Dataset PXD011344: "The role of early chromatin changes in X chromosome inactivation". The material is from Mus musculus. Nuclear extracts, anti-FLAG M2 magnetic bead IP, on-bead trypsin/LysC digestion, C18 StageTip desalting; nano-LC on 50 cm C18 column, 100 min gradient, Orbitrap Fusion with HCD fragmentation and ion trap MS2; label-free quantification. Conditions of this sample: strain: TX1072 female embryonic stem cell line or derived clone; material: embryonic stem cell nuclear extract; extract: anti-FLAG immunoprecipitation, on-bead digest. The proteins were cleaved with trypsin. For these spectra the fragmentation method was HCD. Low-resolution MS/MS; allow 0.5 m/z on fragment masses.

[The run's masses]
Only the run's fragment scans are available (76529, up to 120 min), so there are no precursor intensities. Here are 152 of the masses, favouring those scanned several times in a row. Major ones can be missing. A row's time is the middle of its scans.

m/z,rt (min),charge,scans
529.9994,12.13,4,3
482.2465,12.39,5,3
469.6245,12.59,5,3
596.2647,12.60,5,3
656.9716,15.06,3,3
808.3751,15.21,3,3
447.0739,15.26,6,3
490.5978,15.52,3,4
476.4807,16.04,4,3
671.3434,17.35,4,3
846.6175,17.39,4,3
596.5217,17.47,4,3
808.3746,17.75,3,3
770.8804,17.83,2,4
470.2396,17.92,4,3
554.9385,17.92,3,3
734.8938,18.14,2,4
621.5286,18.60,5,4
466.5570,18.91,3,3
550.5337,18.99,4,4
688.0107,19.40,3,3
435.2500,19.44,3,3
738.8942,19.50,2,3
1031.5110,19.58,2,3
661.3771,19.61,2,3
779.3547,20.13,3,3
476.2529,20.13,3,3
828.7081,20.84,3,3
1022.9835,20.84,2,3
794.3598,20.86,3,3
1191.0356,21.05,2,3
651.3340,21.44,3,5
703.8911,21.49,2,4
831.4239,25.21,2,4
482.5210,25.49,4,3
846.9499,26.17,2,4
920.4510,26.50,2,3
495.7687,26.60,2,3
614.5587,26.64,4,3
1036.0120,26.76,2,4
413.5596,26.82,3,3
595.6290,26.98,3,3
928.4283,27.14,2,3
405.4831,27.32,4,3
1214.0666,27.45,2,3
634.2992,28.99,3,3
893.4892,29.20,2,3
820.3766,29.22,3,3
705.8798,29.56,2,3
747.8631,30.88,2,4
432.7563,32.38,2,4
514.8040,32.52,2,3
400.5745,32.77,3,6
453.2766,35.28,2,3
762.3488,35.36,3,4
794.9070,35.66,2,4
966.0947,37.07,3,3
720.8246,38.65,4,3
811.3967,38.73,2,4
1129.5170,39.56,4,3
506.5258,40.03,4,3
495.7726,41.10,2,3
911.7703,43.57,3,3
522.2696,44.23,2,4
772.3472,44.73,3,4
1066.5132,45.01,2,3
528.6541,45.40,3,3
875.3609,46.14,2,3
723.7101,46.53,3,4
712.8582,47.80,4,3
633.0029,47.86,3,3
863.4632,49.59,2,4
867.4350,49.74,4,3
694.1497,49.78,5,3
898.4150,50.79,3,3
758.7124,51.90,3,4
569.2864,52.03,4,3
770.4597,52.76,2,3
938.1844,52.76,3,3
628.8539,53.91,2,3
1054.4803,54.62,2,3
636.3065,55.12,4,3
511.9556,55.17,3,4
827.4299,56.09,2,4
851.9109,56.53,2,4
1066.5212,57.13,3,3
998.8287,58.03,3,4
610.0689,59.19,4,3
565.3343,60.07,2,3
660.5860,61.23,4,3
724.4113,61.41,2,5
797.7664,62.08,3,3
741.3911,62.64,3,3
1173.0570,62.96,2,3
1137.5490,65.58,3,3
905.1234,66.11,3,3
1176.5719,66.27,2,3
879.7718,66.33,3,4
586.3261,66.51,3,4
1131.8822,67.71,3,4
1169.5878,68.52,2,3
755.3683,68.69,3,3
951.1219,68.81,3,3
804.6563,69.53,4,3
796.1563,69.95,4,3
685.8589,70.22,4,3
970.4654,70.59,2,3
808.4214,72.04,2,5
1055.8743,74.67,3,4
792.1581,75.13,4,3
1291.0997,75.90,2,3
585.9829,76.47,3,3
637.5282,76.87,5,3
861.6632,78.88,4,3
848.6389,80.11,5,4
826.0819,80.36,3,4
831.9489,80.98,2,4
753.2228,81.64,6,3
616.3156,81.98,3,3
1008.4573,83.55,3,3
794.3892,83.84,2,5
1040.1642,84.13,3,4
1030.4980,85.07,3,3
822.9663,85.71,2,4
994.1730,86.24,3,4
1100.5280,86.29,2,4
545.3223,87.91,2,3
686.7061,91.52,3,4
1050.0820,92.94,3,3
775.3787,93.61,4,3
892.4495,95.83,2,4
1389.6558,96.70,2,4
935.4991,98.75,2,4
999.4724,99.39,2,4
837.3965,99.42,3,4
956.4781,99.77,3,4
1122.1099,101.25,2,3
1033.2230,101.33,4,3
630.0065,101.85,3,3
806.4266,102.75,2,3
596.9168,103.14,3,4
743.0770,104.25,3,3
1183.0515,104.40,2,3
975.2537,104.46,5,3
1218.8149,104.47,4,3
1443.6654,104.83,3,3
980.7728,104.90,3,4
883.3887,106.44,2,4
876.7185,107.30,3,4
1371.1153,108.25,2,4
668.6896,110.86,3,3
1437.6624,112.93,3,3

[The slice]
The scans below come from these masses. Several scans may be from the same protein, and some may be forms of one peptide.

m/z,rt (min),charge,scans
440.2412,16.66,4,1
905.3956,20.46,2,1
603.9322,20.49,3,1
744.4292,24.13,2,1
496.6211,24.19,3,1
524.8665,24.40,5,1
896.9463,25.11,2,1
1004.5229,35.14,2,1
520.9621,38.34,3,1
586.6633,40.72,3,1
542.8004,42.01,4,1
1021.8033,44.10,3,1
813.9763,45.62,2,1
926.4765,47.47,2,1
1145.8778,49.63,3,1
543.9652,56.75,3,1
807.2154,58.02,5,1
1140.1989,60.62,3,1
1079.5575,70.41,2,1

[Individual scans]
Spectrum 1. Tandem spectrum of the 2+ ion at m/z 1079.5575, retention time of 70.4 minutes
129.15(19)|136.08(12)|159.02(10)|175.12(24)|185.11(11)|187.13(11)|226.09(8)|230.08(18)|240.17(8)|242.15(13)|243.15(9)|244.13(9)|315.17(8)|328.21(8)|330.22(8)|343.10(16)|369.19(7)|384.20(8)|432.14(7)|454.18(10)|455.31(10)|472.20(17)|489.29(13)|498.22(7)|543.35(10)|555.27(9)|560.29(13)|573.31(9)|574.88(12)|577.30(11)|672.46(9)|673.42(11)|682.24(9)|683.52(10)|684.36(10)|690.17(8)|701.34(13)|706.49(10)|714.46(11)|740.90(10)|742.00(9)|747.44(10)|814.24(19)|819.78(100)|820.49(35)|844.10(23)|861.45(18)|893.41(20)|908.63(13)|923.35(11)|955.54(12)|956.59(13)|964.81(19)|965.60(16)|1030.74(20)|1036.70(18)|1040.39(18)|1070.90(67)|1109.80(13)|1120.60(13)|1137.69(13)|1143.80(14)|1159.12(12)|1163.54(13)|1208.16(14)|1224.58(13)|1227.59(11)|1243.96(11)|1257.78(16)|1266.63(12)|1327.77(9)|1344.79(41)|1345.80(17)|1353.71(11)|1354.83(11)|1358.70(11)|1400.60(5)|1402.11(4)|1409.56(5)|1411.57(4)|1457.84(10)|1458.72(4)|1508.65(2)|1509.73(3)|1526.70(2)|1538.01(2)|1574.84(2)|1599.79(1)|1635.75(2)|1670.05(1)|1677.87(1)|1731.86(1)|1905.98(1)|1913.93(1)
Peaks accounted for:
y1 +R 175.12
y4 +SLN 489.29
y5 +A 560.29
y6 +L 673.42
y9 +NDK 1030.74
y10 +L 1143.80
y11 +N 1257.78
y12 +S 1344.79
y13 +I 1457.84
y15^2 +TQ 844.10
y16^2 +E 908.63
b2 +ND 230.08
b3 +L 343.10
b4 +E 472.20
b5 +T 573.31
b6 +Q 701.34
b7 +I 814.24
y3-H2O 384.20
y5-NH3 543.35
y12-NH3 1327.77
b4-H2O 454.18
b5-H2O 555.27
b6-NH3 684.36
b11-H2O 1224.58
a3 315.17
prec-H2O^2 1070.90
y12 13C 1345.80
y13 13C 1458.72
Top hit: NDLETQISNLNDKLASLNR [99%]
Source protein: Uveal autoantigen with coiled-coil domains and ankyrin repeats (Uaca, Q8CGB3)

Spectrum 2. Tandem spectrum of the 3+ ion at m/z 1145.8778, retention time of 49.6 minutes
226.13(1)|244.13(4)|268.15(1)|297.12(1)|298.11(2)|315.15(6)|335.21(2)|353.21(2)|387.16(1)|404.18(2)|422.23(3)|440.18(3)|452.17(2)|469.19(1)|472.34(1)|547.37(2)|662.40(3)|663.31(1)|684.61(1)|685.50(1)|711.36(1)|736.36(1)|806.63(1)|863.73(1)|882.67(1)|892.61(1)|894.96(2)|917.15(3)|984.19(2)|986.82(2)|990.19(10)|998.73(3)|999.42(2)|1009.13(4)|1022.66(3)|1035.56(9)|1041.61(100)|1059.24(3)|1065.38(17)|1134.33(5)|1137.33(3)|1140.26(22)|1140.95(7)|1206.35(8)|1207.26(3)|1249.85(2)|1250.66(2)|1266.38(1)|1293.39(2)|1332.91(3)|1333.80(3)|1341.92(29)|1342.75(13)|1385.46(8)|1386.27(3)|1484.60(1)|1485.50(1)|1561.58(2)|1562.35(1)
Peaks accounted for:
y4 547.37
y5 +D 662.40
y16^2 986.82
y21^2 1206.35
y23^2 +SS 1293.39
y24^2 +P 1341.92
y25^2 +S 1385.46
y27^3 +PT 990.19
y28^3 +G 1009.13
y29^2 +P 1561.58
y29^3 1041.61
b2 +QD 244.13
b3 +A 315.15
y24-H2O^2 1332.91
y29-H2O^3 or y29-NH3^3 1035.56
prec-H2O^3 1140.26
y5 13C 663.31
Top hit: QDAPGPTSPSSPTAVASTQSAEWNKYDDRLMK [90%]
Source protein: Uveal autoantigen with coiled-coil domains and ankyrin repeats (Uaca, Q8CGB3)

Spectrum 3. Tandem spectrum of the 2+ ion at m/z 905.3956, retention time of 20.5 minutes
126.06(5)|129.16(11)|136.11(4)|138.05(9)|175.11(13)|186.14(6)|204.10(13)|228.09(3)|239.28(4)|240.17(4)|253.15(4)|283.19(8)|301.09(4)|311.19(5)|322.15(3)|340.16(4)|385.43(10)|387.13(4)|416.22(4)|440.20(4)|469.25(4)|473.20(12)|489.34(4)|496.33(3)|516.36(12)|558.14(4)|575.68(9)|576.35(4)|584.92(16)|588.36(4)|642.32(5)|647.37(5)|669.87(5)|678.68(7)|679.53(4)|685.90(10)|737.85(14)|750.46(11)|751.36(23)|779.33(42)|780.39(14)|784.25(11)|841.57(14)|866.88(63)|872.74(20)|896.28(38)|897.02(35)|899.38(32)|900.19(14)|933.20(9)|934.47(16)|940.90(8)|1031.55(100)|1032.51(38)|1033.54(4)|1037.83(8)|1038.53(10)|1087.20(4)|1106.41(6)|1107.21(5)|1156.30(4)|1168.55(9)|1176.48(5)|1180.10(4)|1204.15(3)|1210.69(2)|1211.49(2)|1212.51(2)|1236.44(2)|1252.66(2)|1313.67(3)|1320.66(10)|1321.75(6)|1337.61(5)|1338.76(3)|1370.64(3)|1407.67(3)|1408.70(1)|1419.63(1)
Peaks accounted for:
y1 +R 175.11
y4 +PSN 473.20
y7 +GSY 780.39
y9 +GP 934.47
y10 +P 1031.55
y10^2 516.36
y11 +H 1168.55
y11^2 584.92
y13 +SD 1370.64
y13^2 685.90
y14^2 +E 750.46
b2 +YF 311.19
b3 +E 440.20
b6 +SDH 779.33
b12 1337.61
a2 283.19
a6 751.36
prec-H2O^2 896.28
y10 13C 1032.51
b12 13C 1338.76
Top hit: YFESDHPGPGSYPSNR [99%]
Source protein: Uveal autoantigen with coiled-coil domains and ankyrin repeats (Uaca, Q8CGB3)

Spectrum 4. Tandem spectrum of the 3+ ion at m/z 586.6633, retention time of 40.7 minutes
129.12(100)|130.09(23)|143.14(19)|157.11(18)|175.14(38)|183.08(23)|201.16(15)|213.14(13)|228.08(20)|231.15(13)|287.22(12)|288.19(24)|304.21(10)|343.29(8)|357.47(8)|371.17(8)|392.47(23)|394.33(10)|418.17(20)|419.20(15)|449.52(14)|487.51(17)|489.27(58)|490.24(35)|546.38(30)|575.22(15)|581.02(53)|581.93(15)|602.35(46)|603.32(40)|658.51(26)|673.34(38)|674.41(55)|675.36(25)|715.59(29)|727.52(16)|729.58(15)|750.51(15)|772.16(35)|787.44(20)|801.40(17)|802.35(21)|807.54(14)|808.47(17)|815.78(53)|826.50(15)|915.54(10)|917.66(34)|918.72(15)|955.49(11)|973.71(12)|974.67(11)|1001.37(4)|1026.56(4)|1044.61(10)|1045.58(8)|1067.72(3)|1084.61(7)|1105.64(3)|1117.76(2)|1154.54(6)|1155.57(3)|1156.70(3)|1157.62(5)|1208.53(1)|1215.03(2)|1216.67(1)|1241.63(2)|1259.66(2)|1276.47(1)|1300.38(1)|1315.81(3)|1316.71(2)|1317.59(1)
Peaks accounted for:
y1 +R 175.14
y2 +L 288.19
y4 +EE 546.38
y5 +K 674.41
y6 +L 787.44
y6^2 394.33
y7 +Q 915.54
y8 +E 1044.61
y9 +I 1157.62
y11 +GT 1315.81
y11^2 658.51
y12^2 +N 715.59
y13^2 +L 772.16
y14^2 +S 815.78
b10 1084.61
y1-H2O 157.11
y7-H2O^2 449.52
y8-H2O 1026.56
prec-H2O^3 581.02
y5 13C 675.36
y8 13C 1045.58
y11 13C 1316.71
Top hit: KSLNGTIEQLKEELR [99%]
Source protein: Uveal autoantigen with coiled-coil domains and ankyrin repeats (Uaca, Q8CGB3)

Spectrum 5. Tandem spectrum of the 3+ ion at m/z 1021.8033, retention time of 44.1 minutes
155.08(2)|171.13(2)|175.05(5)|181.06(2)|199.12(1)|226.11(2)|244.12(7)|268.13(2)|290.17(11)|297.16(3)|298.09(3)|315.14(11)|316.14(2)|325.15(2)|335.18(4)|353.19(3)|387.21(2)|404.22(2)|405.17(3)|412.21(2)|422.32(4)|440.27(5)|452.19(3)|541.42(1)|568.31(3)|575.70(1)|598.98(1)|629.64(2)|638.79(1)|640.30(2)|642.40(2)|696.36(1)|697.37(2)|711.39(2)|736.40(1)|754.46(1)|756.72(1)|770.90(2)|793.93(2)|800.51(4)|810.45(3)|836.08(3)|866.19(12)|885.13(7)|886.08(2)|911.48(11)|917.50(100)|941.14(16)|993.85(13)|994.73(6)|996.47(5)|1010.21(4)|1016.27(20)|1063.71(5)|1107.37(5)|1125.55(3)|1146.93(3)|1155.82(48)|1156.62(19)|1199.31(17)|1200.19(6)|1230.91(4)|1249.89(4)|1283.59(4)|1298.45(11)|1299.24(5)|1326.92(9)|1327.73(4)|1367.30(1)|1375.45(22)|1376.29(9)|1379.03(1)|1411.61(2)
Against scan 2, the neutral mass is about 372.22 Da lighter. Shared peaks include scan 2's b2 and b3. Shifted by that mass, divided by the ion's charge: scan 2's y4 to 175.05 (y1 here), y5 to 290.17 (y2 here), y16^2 to 800.51 (y13^2 here), y24^2 to 1155.82 (y21^2 here), y25^2 to 1199.31 (y22^2 here).
Peaks accounted for:
y1 +R 175.05
y2 +D 290.17
y3 +D 405.17
y4 +Y 568.31
y5 +K 696.36
y6 +N 810.45
y7 +W 996.47
y8 +E 1125.55
y10 +SA 1283.59
y11 +Q 1411.61
y13^2 +ST 800.51
y14^2 +A 836.08
y19^2 1063.71
y21^2 +PS 1155.82
y22^2 +S 1199.31
y23^2 +T 1249.89
y24^2 +P 1298.45
y24^3 866.19
y25^2 +G 1326.92
y26^2 +P 1375.45
y26^3 917.50
y27^3 +A 941.14
b2 +QD 244.12
b3 +A 315.14
b4 +P 412.21
b2-H2O 226.11
b3-H2O 297.16
b3-NH3 298.09
b5-NH3 452.19
Top hit: QDAPGPTSPSSPTAVASTQSAEWNKYDDR [99%]
Source protein: Uveal autoantigen with coiled-coil domains and ankyrin repeats (Uaca, Q8CGB3)

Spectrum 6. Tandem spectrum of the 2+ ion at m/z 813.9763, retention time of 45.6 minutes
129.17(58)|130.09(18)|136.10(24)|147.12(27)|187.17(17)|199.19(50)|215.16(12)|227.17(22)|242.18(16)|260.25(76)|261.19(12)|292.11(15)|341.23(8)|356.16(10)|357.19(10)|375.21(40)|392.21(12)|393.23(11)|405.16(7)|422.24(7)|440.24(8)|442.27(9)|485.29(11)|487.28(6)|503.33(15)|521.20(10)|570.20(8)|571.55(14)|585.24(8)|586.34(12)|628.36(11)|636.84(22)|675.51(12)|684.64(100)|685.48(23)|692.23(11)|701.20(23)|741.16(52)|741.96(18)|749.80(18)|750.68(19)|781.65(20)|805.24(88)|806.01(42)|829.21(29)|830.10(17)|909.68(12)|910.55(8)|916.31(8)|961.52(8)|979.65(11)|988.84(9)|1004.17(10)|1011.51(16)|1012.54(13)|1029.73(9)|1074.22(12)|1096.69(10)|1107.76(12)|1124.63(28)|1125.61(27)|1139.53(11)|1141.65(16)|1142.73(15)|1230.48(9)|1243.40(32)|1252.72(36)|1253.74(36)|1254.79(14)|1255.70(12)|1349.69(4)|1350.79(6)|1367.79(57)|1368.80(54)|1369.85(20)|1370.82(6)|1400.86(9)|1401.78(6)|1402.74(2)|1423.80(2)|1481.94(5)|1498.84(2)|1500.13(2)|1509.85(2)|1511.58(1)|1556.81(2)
Peaks accounted for:
y1 +K 147.12
y2 +L 260.25
y3 +D 375.21
y4 +K 503.33
y8 1029.73
y9 +L 1142.73
y11 +EE 1400.86
b2 +II 227.17
b3 +E 356.16
b4 +E 485.29
b7^2 +LRE 442.27
b8 +Q 1011.51
b9 +L 1124.63
b10 +K 1252.72
b11 +D 1367.79
b11^2 684.64
b12^2 +L 741.16
y1-H2O 129.17
y2-H2O 242.18
y3-H2O 357.19
b11-H2O 1349.69
b11-NH3 1350.79
a2 199.19
prec-H2O^2 805.24
b11 13C 1368.80
y11 13C 1401.78
Top hit: IIEELREQLKDLK [99%]
Source protein: Uveal autoantigen with coiled-coil domains and ankyrin repeats (Uaca, Q8CGB3)

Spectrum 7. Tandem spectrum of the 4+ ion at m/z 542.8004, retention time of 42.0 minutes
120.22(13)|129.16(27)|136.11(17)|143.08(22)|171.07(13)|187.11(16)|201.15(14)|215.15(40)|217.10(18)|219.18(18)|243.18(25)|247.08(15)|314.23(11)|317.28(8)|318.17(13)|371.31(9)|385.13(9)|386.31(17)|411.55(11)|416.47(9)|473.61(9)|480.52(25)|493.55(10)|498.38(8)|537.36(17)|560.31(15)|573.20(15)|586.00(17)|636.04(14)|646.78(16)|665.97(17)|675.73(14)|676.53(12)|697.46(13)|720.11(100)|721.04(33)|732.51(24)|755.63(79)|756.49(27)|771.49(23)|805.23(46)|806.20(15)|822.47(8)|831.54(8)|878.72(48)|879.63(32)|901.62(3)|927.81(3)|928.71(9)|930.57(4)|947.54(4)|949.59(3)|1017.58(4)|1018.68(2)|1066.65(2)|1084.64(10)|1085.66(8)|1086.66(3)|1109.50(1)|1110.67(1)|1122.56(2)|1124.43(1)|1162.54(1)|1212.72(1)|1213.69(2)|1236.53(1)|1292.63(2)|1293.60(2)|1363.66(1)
Peaks accounted for:
y3 +GLK 317.28
y8 947.54
y10 +KH 1212.72
y12^2 +PE 720.11
y12^3 480.52
y13^2 +A 755.63
y14^2 +V 805.23
y15^2 +F 878.72
y15^3 586.00
y16^2 +V 927.81
b2 +LE 243.18
b3 +A 314.23
b5 +VF 560.31
b12^2 675.73
y1-H2O 129.16
y8-NH3 930.57
a2 215.15
b10 or y9 1084.64
imm F 120.22
Top hit: LEAVFVAPEKHEKELMGLK [99%]
Source protein: Uveal autoantigen with coiled-coil domains and ankyrin repeats (Uaca, Q8CGB3)

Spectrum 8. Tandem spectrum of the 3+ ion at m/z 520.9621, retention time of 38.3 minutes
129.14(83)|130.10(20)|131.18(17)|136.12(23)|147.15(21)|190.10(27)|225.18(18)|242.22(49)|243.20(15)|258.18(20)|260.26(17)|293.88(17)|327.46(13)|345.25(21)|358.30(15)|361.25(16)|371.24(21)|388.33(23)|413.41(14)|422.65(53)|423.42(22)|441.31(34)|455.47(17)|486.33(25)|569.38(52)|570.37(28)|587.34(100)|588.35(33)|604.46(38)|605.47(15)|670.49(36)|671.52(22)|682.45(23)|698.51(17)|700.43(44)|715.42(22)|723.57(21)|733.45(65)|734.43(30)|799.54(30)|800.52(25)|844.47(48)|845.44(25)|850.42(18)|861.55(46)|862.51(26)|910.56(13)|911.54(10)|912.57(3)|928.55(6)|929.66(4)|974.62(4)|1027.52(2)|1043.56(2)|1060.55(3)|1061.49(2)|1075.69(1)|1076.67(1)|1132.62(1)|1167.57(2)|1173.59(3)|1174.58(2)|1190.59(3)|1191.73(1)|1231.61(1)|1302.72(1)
Peaks accounted for:
y1 +K 147.15
y2 +L 260.26
y3 +K 388.33
y5 +CI 604.46
y6 +E 733.45
y7 +Q 861.55
y8 +I 974.62
y9 +T 1075.69
y10 +D 1190.59
b2 +KE 258.18
b3 +L 371.24
b4 +D 486.33
b6 +TI 700.43
b9 +QEC 1060.55
b10 +I 1173.59
y1-H2O 129.14
y2-H2O 242.22
y6-H2O 715.42
y6-H2O^2 358.30
b5-H2O 569.38
b6-H2O 682.45
b5 or b10^2 587.34
y5 13C 605.47
y6 13C 734.43
y7 13C 862.51
b9 13C 1061.49
b10 13C 1174.58
y10 13C 1191.73
Top hit: KELDTIQECIKLK [99%]
Source protein: Uveal autoantigen with coiled-coil domains and ankyrin repeats (Uaca, Q8CGB3)

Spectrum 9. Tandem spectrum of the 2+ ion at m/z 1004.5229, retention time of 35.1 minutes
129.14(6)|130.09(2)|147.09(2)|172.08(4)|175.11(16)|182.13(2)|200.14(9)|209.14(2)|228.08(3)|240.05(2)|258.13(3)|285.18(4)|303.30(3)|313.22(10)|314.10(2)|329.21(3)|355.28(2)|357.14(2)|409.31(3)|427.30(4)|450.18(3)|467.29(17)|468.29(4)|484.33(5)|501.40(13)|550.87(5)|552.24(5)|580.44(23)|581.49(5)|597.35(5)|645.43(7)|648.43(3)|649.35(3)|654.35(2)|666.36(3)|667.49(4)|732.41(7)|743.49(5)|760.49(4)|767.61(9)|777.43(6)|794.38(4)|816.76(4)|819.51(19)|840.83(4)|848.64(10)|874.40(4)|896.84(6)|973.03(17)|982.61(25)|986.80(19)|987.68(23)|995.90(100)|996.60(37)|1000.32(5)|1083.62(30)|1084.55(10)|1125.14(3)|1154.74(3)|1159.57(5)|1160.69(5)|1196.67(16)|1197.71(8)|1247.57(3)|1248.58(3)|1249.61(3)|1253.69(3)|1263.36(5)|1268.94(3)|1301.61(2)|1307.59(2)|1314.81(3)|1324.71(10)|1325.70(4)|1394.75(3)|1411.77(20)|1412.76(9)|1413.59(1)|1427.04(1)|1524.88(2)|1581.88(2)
Peaks accounted for:
y1 +R 175.11
y2 +K 303.30
y4 +PT 501.40
y6 +GS 645.43
y7 +S 732.41
y8 +S 819.51
y9 +Y 982.61
y10 +T 1083.62
y11 +L 1196.67
y12 +Q 1324.71
y13 +S 1411.77
y14 +L 1524.88
y15 +G 1581.88
y16^2 +N 848.64
b2 +QA 200.14
b3 +L 313.22
b4 +N 427.30
b6 +GL 597.35
y13-NH3 1394.75
b2-H2O 182.13
b4-H2O 409.31
b5-NH3 467.29
b6-NH3 580.44
b7-H2O 666.36
b7-NH3 667.49
b8-H2O 794.38
a2 172.08
prec-H2O^2 995.90
b5-NH3 13C 468.29
b6-NH3 13C 581.49
y10 13C 1084.55
y11 13C 1197.71
y12 13C 1325.70
y13 13C 1412.76
Top hit: QALNGLSQLTYSSGSPTKR [99%]
Source protein: Uveal autoantigen with coiled-coil domains and ankyrin repeats (Uaca, Q8CGB3)

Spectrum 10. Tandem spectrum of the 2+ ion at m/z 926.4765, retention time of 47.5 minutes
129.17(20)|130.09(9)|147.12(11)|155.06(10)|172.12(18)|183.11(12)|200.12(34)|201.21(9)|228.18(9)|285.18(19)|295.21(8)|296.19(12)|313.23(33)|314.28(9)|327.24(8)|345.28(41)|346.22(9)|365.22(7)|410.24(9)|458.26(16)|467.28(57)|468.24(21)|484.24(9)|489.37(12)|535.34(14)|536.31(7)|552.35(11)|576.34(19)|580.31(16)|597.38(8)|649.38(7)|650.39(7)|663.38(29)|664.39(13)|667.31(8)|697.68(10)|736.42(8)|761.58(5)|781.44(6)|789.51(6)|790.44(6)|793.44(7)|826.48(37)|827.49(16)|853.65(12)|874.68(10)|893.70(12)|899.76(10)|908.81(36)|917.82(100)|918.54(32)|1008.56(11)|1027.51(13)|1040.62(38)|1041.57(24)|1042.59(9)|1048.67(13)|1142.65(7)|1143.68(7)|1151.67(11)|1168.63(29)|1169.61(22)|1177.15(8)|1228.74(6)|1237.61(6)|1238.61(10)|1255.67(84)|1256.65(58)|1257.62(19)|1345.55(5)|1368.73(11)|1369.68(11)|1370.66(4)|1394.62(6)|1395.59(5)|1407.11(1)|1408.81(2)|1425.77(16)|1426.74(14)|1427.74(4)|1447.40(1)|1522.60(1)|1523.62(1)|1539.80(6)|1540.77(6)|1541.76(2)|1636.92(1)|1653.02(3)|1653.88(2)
Compared with scan 9, this peptide measures about 156.09 Da lighter. Recurring here: that scan's b2, b3 and b6. Shifted by that mass: scan 9's y2 to 147.12 (y1 here), y4 to 345.28 (y3 here), y6 to 489.37 (y5 here), y7 to 576.34 (y6 here), y8 to 663.38 (y7 here).
Peaks accounted for:
y1 +K 147.12
y3 +PT 345.28
y5 +GS 489.37
y6 +S 576.34
y7 +S 663.38
y8 +Y 826.48
y10 +LT 1040.62
y11 +Q 1168.63
y12 +S 1255.67
y13 +L 1368.73
y14 +G 1425.77
y15 +N 1539.80
y16 +L 1653.02
b2 +QA 200.12
b3 +L 313.23
b5 +NG 484.24
b6 +L 597.38
y1-H2O 129.17
y3-H2O 327.24
y11-NH3 1151.67
y12-H2O 1237.61
y12-NH3 1238.61
y14-NH3 1408.81
y15-H2O^2 761.58
b2-NH3 183.11
b3-H2O 295.21
b3-NH3 296.19
b4-NH3 410.24
b5-NH3 467.28
b6-NH3 580.31
b7-NH3 667.31
b10-H2O 1008.56
a2 172.12
a3 285.18
prec-H2O^2 917.82
b5-NH3 13C 468.24
y7 13C 664.39
y8 13C 827.49
y10 13C 1041.57
y11 13C 1169.61
y12 13C 1256.65
y13 13C 1369.68
y14 13C 1426.74
y15 13C 1540.77
y16 13C 1653.88
Top hit: QALNGLSQLTYSSGSPTK [99%]
Source protein: Uveal autoantigen with coiled-coil domains and ankyrin repeats (Uaca, Q8CGB3)

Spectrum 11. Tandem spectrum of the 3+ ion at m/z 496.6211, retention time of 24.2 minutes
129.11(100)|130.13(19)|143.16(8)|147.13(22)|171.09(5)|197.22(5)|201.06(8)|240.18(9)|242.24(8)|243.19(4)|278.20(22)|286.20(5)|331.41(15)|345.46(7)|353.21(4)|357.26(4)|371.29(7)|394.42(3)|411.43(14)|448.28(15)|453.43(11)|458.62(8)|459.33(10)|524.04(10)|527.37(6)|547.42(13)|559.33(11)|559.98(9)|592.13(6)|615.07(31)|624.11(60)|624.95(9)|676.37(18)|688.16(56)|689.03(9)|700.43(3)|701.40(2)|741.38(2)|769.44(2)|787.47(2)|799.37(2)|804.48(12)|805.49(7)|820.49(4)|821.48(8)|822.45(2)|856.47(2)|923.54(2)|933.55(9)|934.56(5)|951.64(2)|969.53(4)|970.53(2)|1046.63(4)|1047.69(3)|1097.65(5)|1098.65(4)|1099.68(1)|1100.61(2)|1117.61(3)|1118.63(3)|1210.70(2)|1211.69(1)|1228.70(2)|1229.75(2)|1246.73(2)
Peaks accounted for:
y1 +K 147.13
y2 +M 278.20
y4 +GI 448.28
y5 +V 547.42
y6 +E 676.37
y7 +K 804.48
y8 +E 933.55
y9 +L 1046.63
y9^2 524.04
y10 +A 1117.61
y10^2 559.33
y11 +E 1246.73
y11^2 624.11
y12^2 +K 688.16
b2 +LK 242.24
b3 +E 371.29
b10 1097.65
b11 +I 1210.70
y1-H2O 129.11
y11-H2O^2 615.07
b3-H2O 353.21
b8-H2O 923.54
a5 527.37
y7 13C 805.49
y8 13C 934.56
y9 13C 1047.69
b10 13C 1098.65
y10 13C 1118.63
b11 13C 1211.69
Top hit: LKEALEKEVGIMK [99%]
Source protein: Uveal autoantigen with coiled-coil domains and ankyrin repeats (Uaca, Q8CGB3)

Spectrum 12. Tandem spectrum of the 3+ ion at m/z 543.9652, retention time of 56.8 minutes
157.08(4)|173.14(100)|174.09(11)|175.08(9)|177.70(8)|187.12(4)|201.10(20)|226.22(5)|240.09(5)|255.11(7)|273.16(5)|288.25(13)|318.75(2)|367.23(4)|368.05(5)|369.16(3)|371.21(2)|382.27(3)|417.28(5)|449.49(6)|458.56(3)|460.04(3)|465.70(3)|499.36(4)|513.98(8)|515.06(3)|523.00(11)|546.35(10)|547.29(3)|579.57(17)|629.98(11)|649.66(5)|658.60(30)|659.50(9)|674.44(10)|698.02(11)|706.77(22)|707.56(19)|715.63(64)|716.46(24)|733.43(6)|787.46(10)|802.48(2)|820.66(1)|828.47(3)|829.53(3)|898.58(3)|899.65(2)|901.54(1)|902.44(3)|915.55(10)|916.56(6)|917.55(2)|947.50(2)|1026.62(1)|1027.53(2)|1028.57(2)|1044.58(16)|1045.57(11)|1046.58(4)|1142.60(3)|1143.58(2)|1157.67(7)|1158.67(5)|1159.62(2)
Against scan 4, this peptide measures about 128.09 Da lighter. The peaks in common include that scan's y4, y5, y6, y7, y8, y9, y11^2 and y12^2.
Peaks accounted for:
y2 +LR 288.25
y3 +E 417.28
y4 +E 546.35
y5 +K 674.44
y6 +L 787.46
y7 +Q 915.55
y8 +E 1044.58
y8^2 523.00
y9 +I 1157.67
y9^2 579.57
y10^2 +T 629.98
y11^2 +G 658.60
y12^2 +N 715.63
b2 +SL 201.10
y1-H2O 157.08
y8-NH3 1027.53
y8-H2O^2 513.98
a2 173.14
y4 13C 547.29
y7 13C 916.56
y8 13C 1045.57
y9 13C 1158.67
Top hit: SLNGTIEQLKEELR [99%]
Source protein: Uveal autoantigen with coiled-coil domains and ankyrin repeats (Uaca, Q8CGB3)

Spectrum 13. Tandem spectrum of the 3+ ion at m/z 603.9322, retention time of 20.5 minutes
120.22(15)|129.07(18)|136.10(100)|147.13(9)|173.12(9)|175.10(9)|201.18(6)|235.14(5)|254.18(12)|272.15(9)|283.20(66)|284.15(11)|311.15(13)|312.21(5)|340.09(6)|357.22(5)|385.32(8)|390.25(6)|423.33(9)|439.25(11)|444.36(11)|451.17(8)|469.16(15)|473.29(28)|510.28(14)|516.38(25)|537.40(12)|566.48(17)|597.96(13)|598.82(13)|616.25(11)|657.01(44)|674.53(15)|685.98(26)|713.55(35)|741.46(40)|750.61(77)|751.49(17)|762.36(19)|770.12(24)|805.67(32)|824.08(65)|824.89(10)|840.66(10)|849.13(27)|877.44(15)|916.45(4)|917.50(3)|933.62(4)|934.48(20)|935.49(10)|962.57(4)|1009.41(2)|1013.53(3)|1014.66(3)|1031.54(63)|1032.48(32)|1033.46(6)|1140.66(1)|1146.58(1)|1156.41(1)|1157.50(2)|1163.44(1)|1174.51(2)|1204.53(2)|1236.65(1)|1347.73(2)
The same neutral mass as scan 3, in a different charge state and at about the same time. The peaks in common include that scan's b2, y1, y4, y9, y10, y13^2 and y14^2.
Peaks accounted for:
y1 +R 175.10
y4 +PSN 473.29
y8 877.44
y8^2 439.25
y9 +G 934.48
y10 +P 1031.54
y13^2 +SDH 685.98
y14^2 +E 750.61
y15^2 +F 824.08
b2 +YF 311.15
b8 933.62
b11 +PGS 1174.51
y2-NH3 272.15
y7-H2O 762.36
y9-H2O 916.45
y10-H2O 1013.53
y14-H2O^2 741.46
a2 283.20
prec-H2O^3 597.96
imm F 120.22
imm Y 136.10
y9-H2O 13C 917.50
y9 13C 935.49
y10 13C 1032.48
Top hit: YFESDHPGPGSYPSNR [99%]
Source protein: Uveal autoantigen with coiled-coil domains and ankyrin repeats (Uaca, Q8CGB3)

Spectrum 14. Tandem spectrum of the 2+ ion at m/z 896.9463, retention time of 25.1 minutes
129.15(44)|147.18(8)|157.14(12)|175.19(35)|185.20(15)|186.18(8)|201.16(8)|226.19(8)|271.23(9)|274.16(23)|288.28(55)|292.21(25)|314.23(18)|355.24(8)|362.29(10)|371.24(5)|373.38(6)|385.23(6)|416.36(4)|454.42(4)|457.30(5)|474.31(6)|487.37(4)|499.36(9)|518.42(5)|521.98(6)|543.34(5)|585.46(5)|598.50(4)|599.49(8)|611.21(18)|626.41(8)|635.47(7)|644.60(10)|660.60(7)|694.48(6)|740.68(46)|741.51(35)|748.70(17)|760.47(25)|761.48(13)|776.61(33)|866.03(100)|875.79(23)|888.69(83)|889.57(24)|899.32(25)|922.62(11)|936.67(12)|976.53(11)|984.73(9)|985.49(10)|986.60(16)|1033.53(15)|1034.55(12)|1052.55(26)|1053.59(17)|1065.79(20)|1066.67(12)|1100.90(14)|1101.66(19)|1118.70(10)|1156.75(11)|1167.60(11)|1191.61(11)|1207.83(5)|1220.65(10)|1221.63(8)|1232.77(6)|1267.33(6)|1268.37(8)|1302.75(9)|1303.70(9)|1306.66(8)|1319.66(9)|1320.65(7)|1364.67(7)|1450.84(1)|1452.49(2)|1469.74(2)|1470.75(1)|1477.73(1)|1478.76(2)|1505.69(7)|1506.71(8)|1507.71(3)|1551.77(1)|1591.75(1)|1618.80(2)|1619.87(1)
Peaks accounted for:
y1 +R 175.19
y2 +I 288.28
y4 +GE 474.31
y7 +SAQ 760.47
y9 +YE 1052.55
y10 +D 1167.60
y13^2 +VGR 740.68
b2 +LA 185.20
b3 +E 314.23
b6 +VGR 626.41
b9 +DYE 1033.53
b11 +SA 1191.61
b12 +Q 1319.66
b14 +GE 1505.69
b15 +I 1618.80
y2-NH3 271.23
y4-NH3 457.30
y5-NH3 585.46
y11-NH3 1306.66
y14-NH3 1591.75
b12-NH3 1302.75
a4 385.23
a6 598.50
y1-H2O or a2 157.14
y7 13C 761.48
y9 13C 1053.59
b12 13C 1320.65
b15 13C 1619.87
Top hit: LAEVGRDYESAQGEIR [99%]
Source protein: Uveal autoantigen with coiled-coil domains and ankyrin repeats (Uaca, Q8CGB3)

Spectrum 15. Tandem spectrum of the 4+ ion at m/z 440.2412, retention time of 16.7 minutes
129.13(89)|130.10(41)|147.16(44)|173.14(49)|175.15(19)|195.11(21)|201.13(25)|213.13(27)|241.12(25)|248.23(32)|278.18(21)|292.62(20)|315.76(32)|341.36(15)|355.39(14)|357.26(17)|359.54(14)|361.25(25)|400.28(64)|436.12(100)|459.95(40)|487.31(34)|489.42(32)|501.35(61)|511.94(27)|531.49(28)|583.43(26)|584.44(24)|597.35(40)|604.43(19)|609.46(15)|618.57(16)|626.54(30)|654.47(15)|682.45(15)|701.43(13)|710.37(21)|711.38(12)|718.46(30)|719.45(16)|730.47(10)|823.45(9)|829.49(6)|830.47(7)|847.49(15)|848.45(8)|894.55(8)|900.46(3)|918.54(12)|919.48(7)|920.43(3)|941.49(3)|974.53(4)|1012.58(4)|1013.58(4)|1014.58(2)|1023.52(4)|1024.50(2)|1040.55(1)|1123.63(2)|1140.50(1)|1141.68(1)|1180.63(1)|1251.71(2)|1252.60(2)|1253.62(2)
Peaks accounted for:
y1 +K 147.16
y2 +T 248.23
y3 +L 361.25
y4 +K 489.42
y5 +D 604.43
y6 +N 718.46
y7 +E 847.49
y8 +A 918.54
y8^2 459.95
y13^3 501.35
b9 1040.55
y1-H2O 129.13
y6-NH3 701.43
y7-H2O 829.49
y7-NH3 830.47
y8-H2O 900.46
y9-H2O 1013.58
b2-NH3 241.12
b5-NH3 597.35
b6-NH3 710.37
b7-NH3 823.45
b8-NH3 894.55
b9-NH3 1023.52
b9-H2O^2 511.94
b11-NH3 1252.60
b11-H2O^2 626.54
a9 1012.58
prec-H2O^4 436.12
b6-NH3 13C 711.38
y6 13C 719.45
y7 13C 848.45
y8 13C 919.48
y9-H2O 13C 1014.58
b9-NH3 13C 1024.50
b11-NH3 13C 1253.62
Top hit: QEAERLLAENDKLTK [99%]
Source protein: Uveal autoantigen with coiled-coil domains and ankyrin repeats (Uaca, Q8CGB3)

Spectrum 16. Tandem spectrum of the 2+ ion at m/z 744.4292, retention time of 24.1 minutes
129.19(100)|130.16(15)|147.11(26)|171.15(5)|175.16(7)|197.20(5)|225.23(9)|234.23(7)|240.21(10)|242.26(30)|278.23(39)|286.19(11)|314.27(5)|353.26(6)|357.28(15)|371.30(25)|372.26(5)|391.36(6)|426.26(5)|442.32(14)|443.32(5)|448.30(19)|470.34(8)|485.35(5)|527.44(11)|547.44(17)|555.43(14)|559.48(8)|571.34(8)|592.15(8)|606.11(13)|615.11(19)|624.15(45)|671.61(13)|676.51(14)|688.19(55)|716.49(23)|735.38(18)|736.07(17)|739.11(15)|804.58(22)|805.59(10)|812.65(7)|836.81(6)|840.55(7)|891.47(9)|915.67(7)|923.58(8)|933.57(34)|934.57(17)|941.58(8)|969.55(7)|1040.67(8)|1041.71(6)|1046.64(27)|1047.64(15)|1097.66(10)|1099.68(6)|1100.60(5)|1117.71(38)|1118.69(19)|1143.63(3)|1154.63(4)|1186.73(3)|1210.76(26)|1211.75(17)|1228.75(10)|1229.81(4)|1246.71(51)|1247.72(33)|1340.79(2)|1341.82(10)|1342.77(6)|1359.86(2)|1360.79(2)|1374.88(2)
Same neutral mass as scan 11, in a different charge state and at about the same time. The peaks in common include that scan's y7, y8, y9, y10, y10^2, y11, y11^2 and y12^2.
Peaks accounted for:
y1 +K 147.11
y2 +M 278.23
y3 +I 391.36
y4 +G 448.30
y5 +V 547.44
y6 +E 676.51
y7 +K 804.58
y8 +E 933.57
y9 +L 1046.64
y10 +A 1117.71
y10^2 559.48
y11 +E 1246.71
y11^2 624.15
y12 +K 1374.88
y12^2 688.19
b2 +LK 242.26
b3 +E 371.30
b4 +A 442.32
b5 +L 555.43
b7 +EK 812.65
b8 +E 941.58
b9 +V 1040.67
b10 +G 1097.66
b11 +I 1210.76
b11^2 606.11
b12 +M 1341.82
b12^2 671.61
y1-H2O 129.19
y8-H2O 915.67
y10-H2O 1099.68
y11-H2O 1228.75
b2-NH3 225.23
b3-H2O 353.26
b8-H2O 923.58
a5 527.44
prec-H2O^2 735.38
b3 13C 372.26
b4 13C 443.32
y7 13C 805.59
y8 13C 934.57
b9 13C 1041.71
y9 13C 1047.64
y10 13C 1118.69
b11 13C 1211.75
y11-H2O 13C 1229.81
y11 13C 1247.72
b12 13C 1342.77
Top hit: LKEALEKEVGIMK [99%]
Source protein: Uveal autoantigen with coiled-coil domains and ankyrin repeats (Uaca, Q8CGB3)

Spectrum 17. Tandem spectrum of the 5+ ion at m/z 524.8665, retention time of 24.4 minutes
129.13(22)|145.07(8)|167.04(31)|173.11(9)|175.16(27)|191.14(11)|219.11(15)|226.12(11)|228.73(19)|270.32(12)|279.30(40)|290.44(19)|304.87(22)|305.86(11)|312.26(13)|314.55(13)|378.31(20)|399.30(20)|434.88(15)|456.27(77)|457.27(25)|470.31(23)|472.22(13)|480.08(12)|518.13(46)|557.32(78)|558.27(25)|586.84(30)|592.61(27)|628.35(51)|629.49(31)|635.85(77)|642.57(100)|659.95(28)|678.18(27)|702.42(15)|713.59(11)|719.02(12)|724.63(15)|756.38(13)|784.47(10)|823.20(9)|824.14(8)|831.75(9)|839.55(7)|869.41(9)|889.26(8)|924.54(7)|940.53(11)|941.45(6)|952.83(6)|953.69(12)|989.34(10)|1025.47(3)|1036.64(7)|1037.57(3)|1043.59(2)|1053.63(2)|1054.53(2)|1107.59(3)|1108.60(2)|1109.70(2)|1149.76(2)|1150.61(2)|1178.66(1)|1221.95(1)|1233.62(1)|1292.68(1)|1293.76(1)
Peaks accounted for:
y1 +R 175.16
y2 +H 312.26
y3 +S 399.30
y4 +G 456.27
y4^2 228.73
y5 +T 557.32
y5^2 279.30
y6 +A 628.35
y10 1043.59
y12 +HL 1293.76
y10-H2O 1025.47
b4-NH3 472.22
b6-NH3 756.38
b7-NH3 869.41
b8-NH3 940.53
b9-NH3 1053.63
y4 13C 457.27
y5 13C 558.27
b8-NH3 13C 941.45
Top hit: QMQTHFLALKEHLTNEAATGSHR [99%]
Source protein: Uveal autoantigen with coiled-coil domains and ankyrin repeats (Uaca, Q8CGB3)

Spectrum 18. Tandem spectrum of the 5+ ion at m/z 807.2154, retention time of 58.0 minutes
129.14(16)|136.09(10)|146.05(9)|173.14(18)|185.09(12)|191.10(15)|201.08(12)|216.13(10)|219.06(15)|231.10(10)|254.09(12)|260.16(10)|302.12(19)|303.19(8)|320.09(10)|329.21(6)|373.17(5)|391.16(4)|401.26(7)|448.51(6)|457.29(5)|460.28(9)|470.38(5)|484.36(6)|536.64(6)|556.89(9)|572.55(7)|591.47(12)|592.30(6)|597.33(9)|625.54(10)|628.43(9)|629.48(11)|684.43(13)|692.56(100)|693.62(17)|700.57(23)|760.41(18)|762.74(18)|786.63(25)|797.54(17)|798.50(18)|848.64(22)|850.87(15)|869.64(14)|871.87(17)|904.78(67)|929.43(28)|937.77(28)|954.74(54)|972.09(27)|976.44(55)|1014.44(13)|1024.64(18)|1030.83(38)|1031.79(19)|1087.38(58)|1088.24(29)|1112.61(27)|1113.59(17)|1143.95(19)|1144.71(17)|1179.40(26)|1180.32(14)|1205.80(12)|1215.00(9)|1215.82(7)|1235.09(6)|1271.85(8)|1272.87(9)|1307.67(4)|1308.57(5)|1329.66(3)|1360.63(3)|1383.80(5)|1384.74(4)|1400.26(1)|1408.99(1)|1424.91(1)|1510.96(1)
Peaks accounted for:
y2 +IK 260.16
y4 +AE 460.28
y5 +H 597.33
y7 +SL 797.54
y16^2 937.77
y18^2 +AD 1030.83
y19^2 +L 1087.38
y20^2 +I 1143.95
y21^2 +A 1179.40
y21^3 786.63
y22^2 +A 1215.00
y23^2 +N 1271.85
y24^2 +A 1307.67
y24^3 871.87
b2 +MS 219.06
b3 +T 320.09
y1-H2O 129.14
b2-H2O 201.08
b3-H2O 302.12
b4-H2O 401.26
a2 191.10
a4 391.16
Top hit: MSTVSQSLKEAQEANAAILADHRQGQEEIVSLHAEIK [90%]
Source protein: Uveal autoantigen with coiled-coil domains and ankyrin repeats (Uaca, Q8CGB3)

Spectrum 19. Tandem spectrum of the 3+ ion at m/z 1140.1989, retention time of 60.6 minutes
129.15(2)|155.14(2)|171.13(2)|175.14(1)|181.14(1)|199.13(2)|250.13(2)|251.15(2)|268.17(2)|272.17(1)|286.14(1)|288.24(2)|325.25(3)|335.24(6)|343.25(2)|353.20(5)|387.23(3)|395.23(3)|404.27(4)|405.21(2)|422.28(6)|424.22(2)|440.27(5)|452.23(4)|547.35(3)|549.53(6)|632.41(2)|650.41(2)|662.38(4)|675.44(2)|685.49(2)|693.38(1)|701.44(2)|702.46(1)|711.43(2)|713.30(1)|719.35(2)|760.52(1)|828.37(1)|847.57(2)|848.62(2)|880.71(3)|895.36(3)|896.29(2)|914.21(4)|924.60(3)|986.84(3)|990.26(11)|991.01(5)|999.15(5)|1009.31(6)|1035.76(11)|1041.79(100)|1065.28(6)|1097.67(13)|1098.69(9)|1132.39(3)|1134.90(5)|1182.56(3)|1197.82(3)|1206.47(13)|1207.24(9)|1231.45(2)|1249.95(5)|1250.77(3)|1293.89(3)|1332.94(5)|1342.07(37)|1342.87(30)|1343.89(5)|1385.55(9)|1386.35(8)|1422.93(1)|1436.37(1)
Relative to scan 2, the neutral mass is about 17.04 Da lighter. Recurring here: scan 2's y4, y5, y16^2, y24^2 and y25^2.
Peaks accounted for:
y4 547.35
y5 +D 662.38
y9 1182.56
y16^2 986.84
y22^2 1249.95
y24^2 +PS 1342.07
y25^2 +S 1385.55
b4 395.23
b5 +G 452.23
y27^3 or b11-H2O 990.26
y31-H2O^3 or y31-NH3^3 1097.67
b13 or y21^2 1206.47
Top hit: [Gln->pyro-Glu]-QDAPGPTSPSSPTAVASTQSAEWNKYDDRLMK [90%]
Source protein: Uveal autoantigen with coiled-coil domains and ankyrin repeats (Uaca, Q8CGB3)

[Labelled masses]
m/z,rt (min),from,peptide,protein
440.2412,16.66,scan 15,QEAERLLAENDKLTK,Uaca
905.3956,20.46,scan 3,YFESDHPGPGSYPSNR,Uaca
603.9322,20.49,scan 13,YFESDHPGPGSYPSNR,Uaca
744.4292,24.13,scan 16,LKEALEKEVGIMK,Uaca
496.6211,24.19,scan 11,LKEALEKEVGIMK,Uaca
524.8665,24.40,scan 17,QMQTHFLALKEHLTNEAATGSHR,Uaca
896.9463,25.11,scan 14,LAEVGRDYESAQGEIR,Uaca
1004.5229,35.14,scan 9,QALNGLSQLTYSSGSPTKR,Uaca
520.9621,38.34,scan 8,KELDTIQECIKLK,Uaca
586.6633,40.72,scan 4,KSLNGTIEQLKEELR,Uaca
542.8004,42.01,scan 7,LEAVFVAPEKHEKELMGLK,Uaca
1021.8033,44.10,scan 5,QDAPGPTSPSSPTAVASTQSAEWNKYDDR,Uaca
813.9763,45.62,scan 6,IIEELREQLKDLK,Uaca
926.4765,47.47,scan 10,QALNGLSQLTYSSGSPTK,Uaca
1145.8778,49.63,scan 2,QDAPGPTSPSSPTAVASTQSAEWNKYDDRLMK,Uaca
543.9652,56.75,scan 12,SLNGTIEQLKEELR,Uaca
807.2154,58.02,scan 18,MSTVSQSLKEAQEANAAILADHRQGQEEIVSLHAEIK,Uaca
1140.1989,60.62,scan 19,[Gln->pyro-Glu]-QDAPGPTSPSSPTAVASTQSAEWNKYDDRLMK,Uaca
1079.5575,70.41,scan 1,NDLETQISNLNDKLASLNR,Uaca

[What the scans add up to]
- Scans 1, 2, 3, 4, 5, 6, 7, 8, 9, 10, 11, 12, 13, 14, 15, 16, 17, 18 and 19: 16 peptides of Uveal autoantigen with coiled-coil domains and ankyrin repeats (Uaca, Q8CGB3). These scans cover residues 11-42, 380-395, 520-555, 655-670, 782-796, 801-819, 934-970, 974-986, 1124-1138, 1174-1186, 1236-1254 and 1328-1346 of its 1411 residues.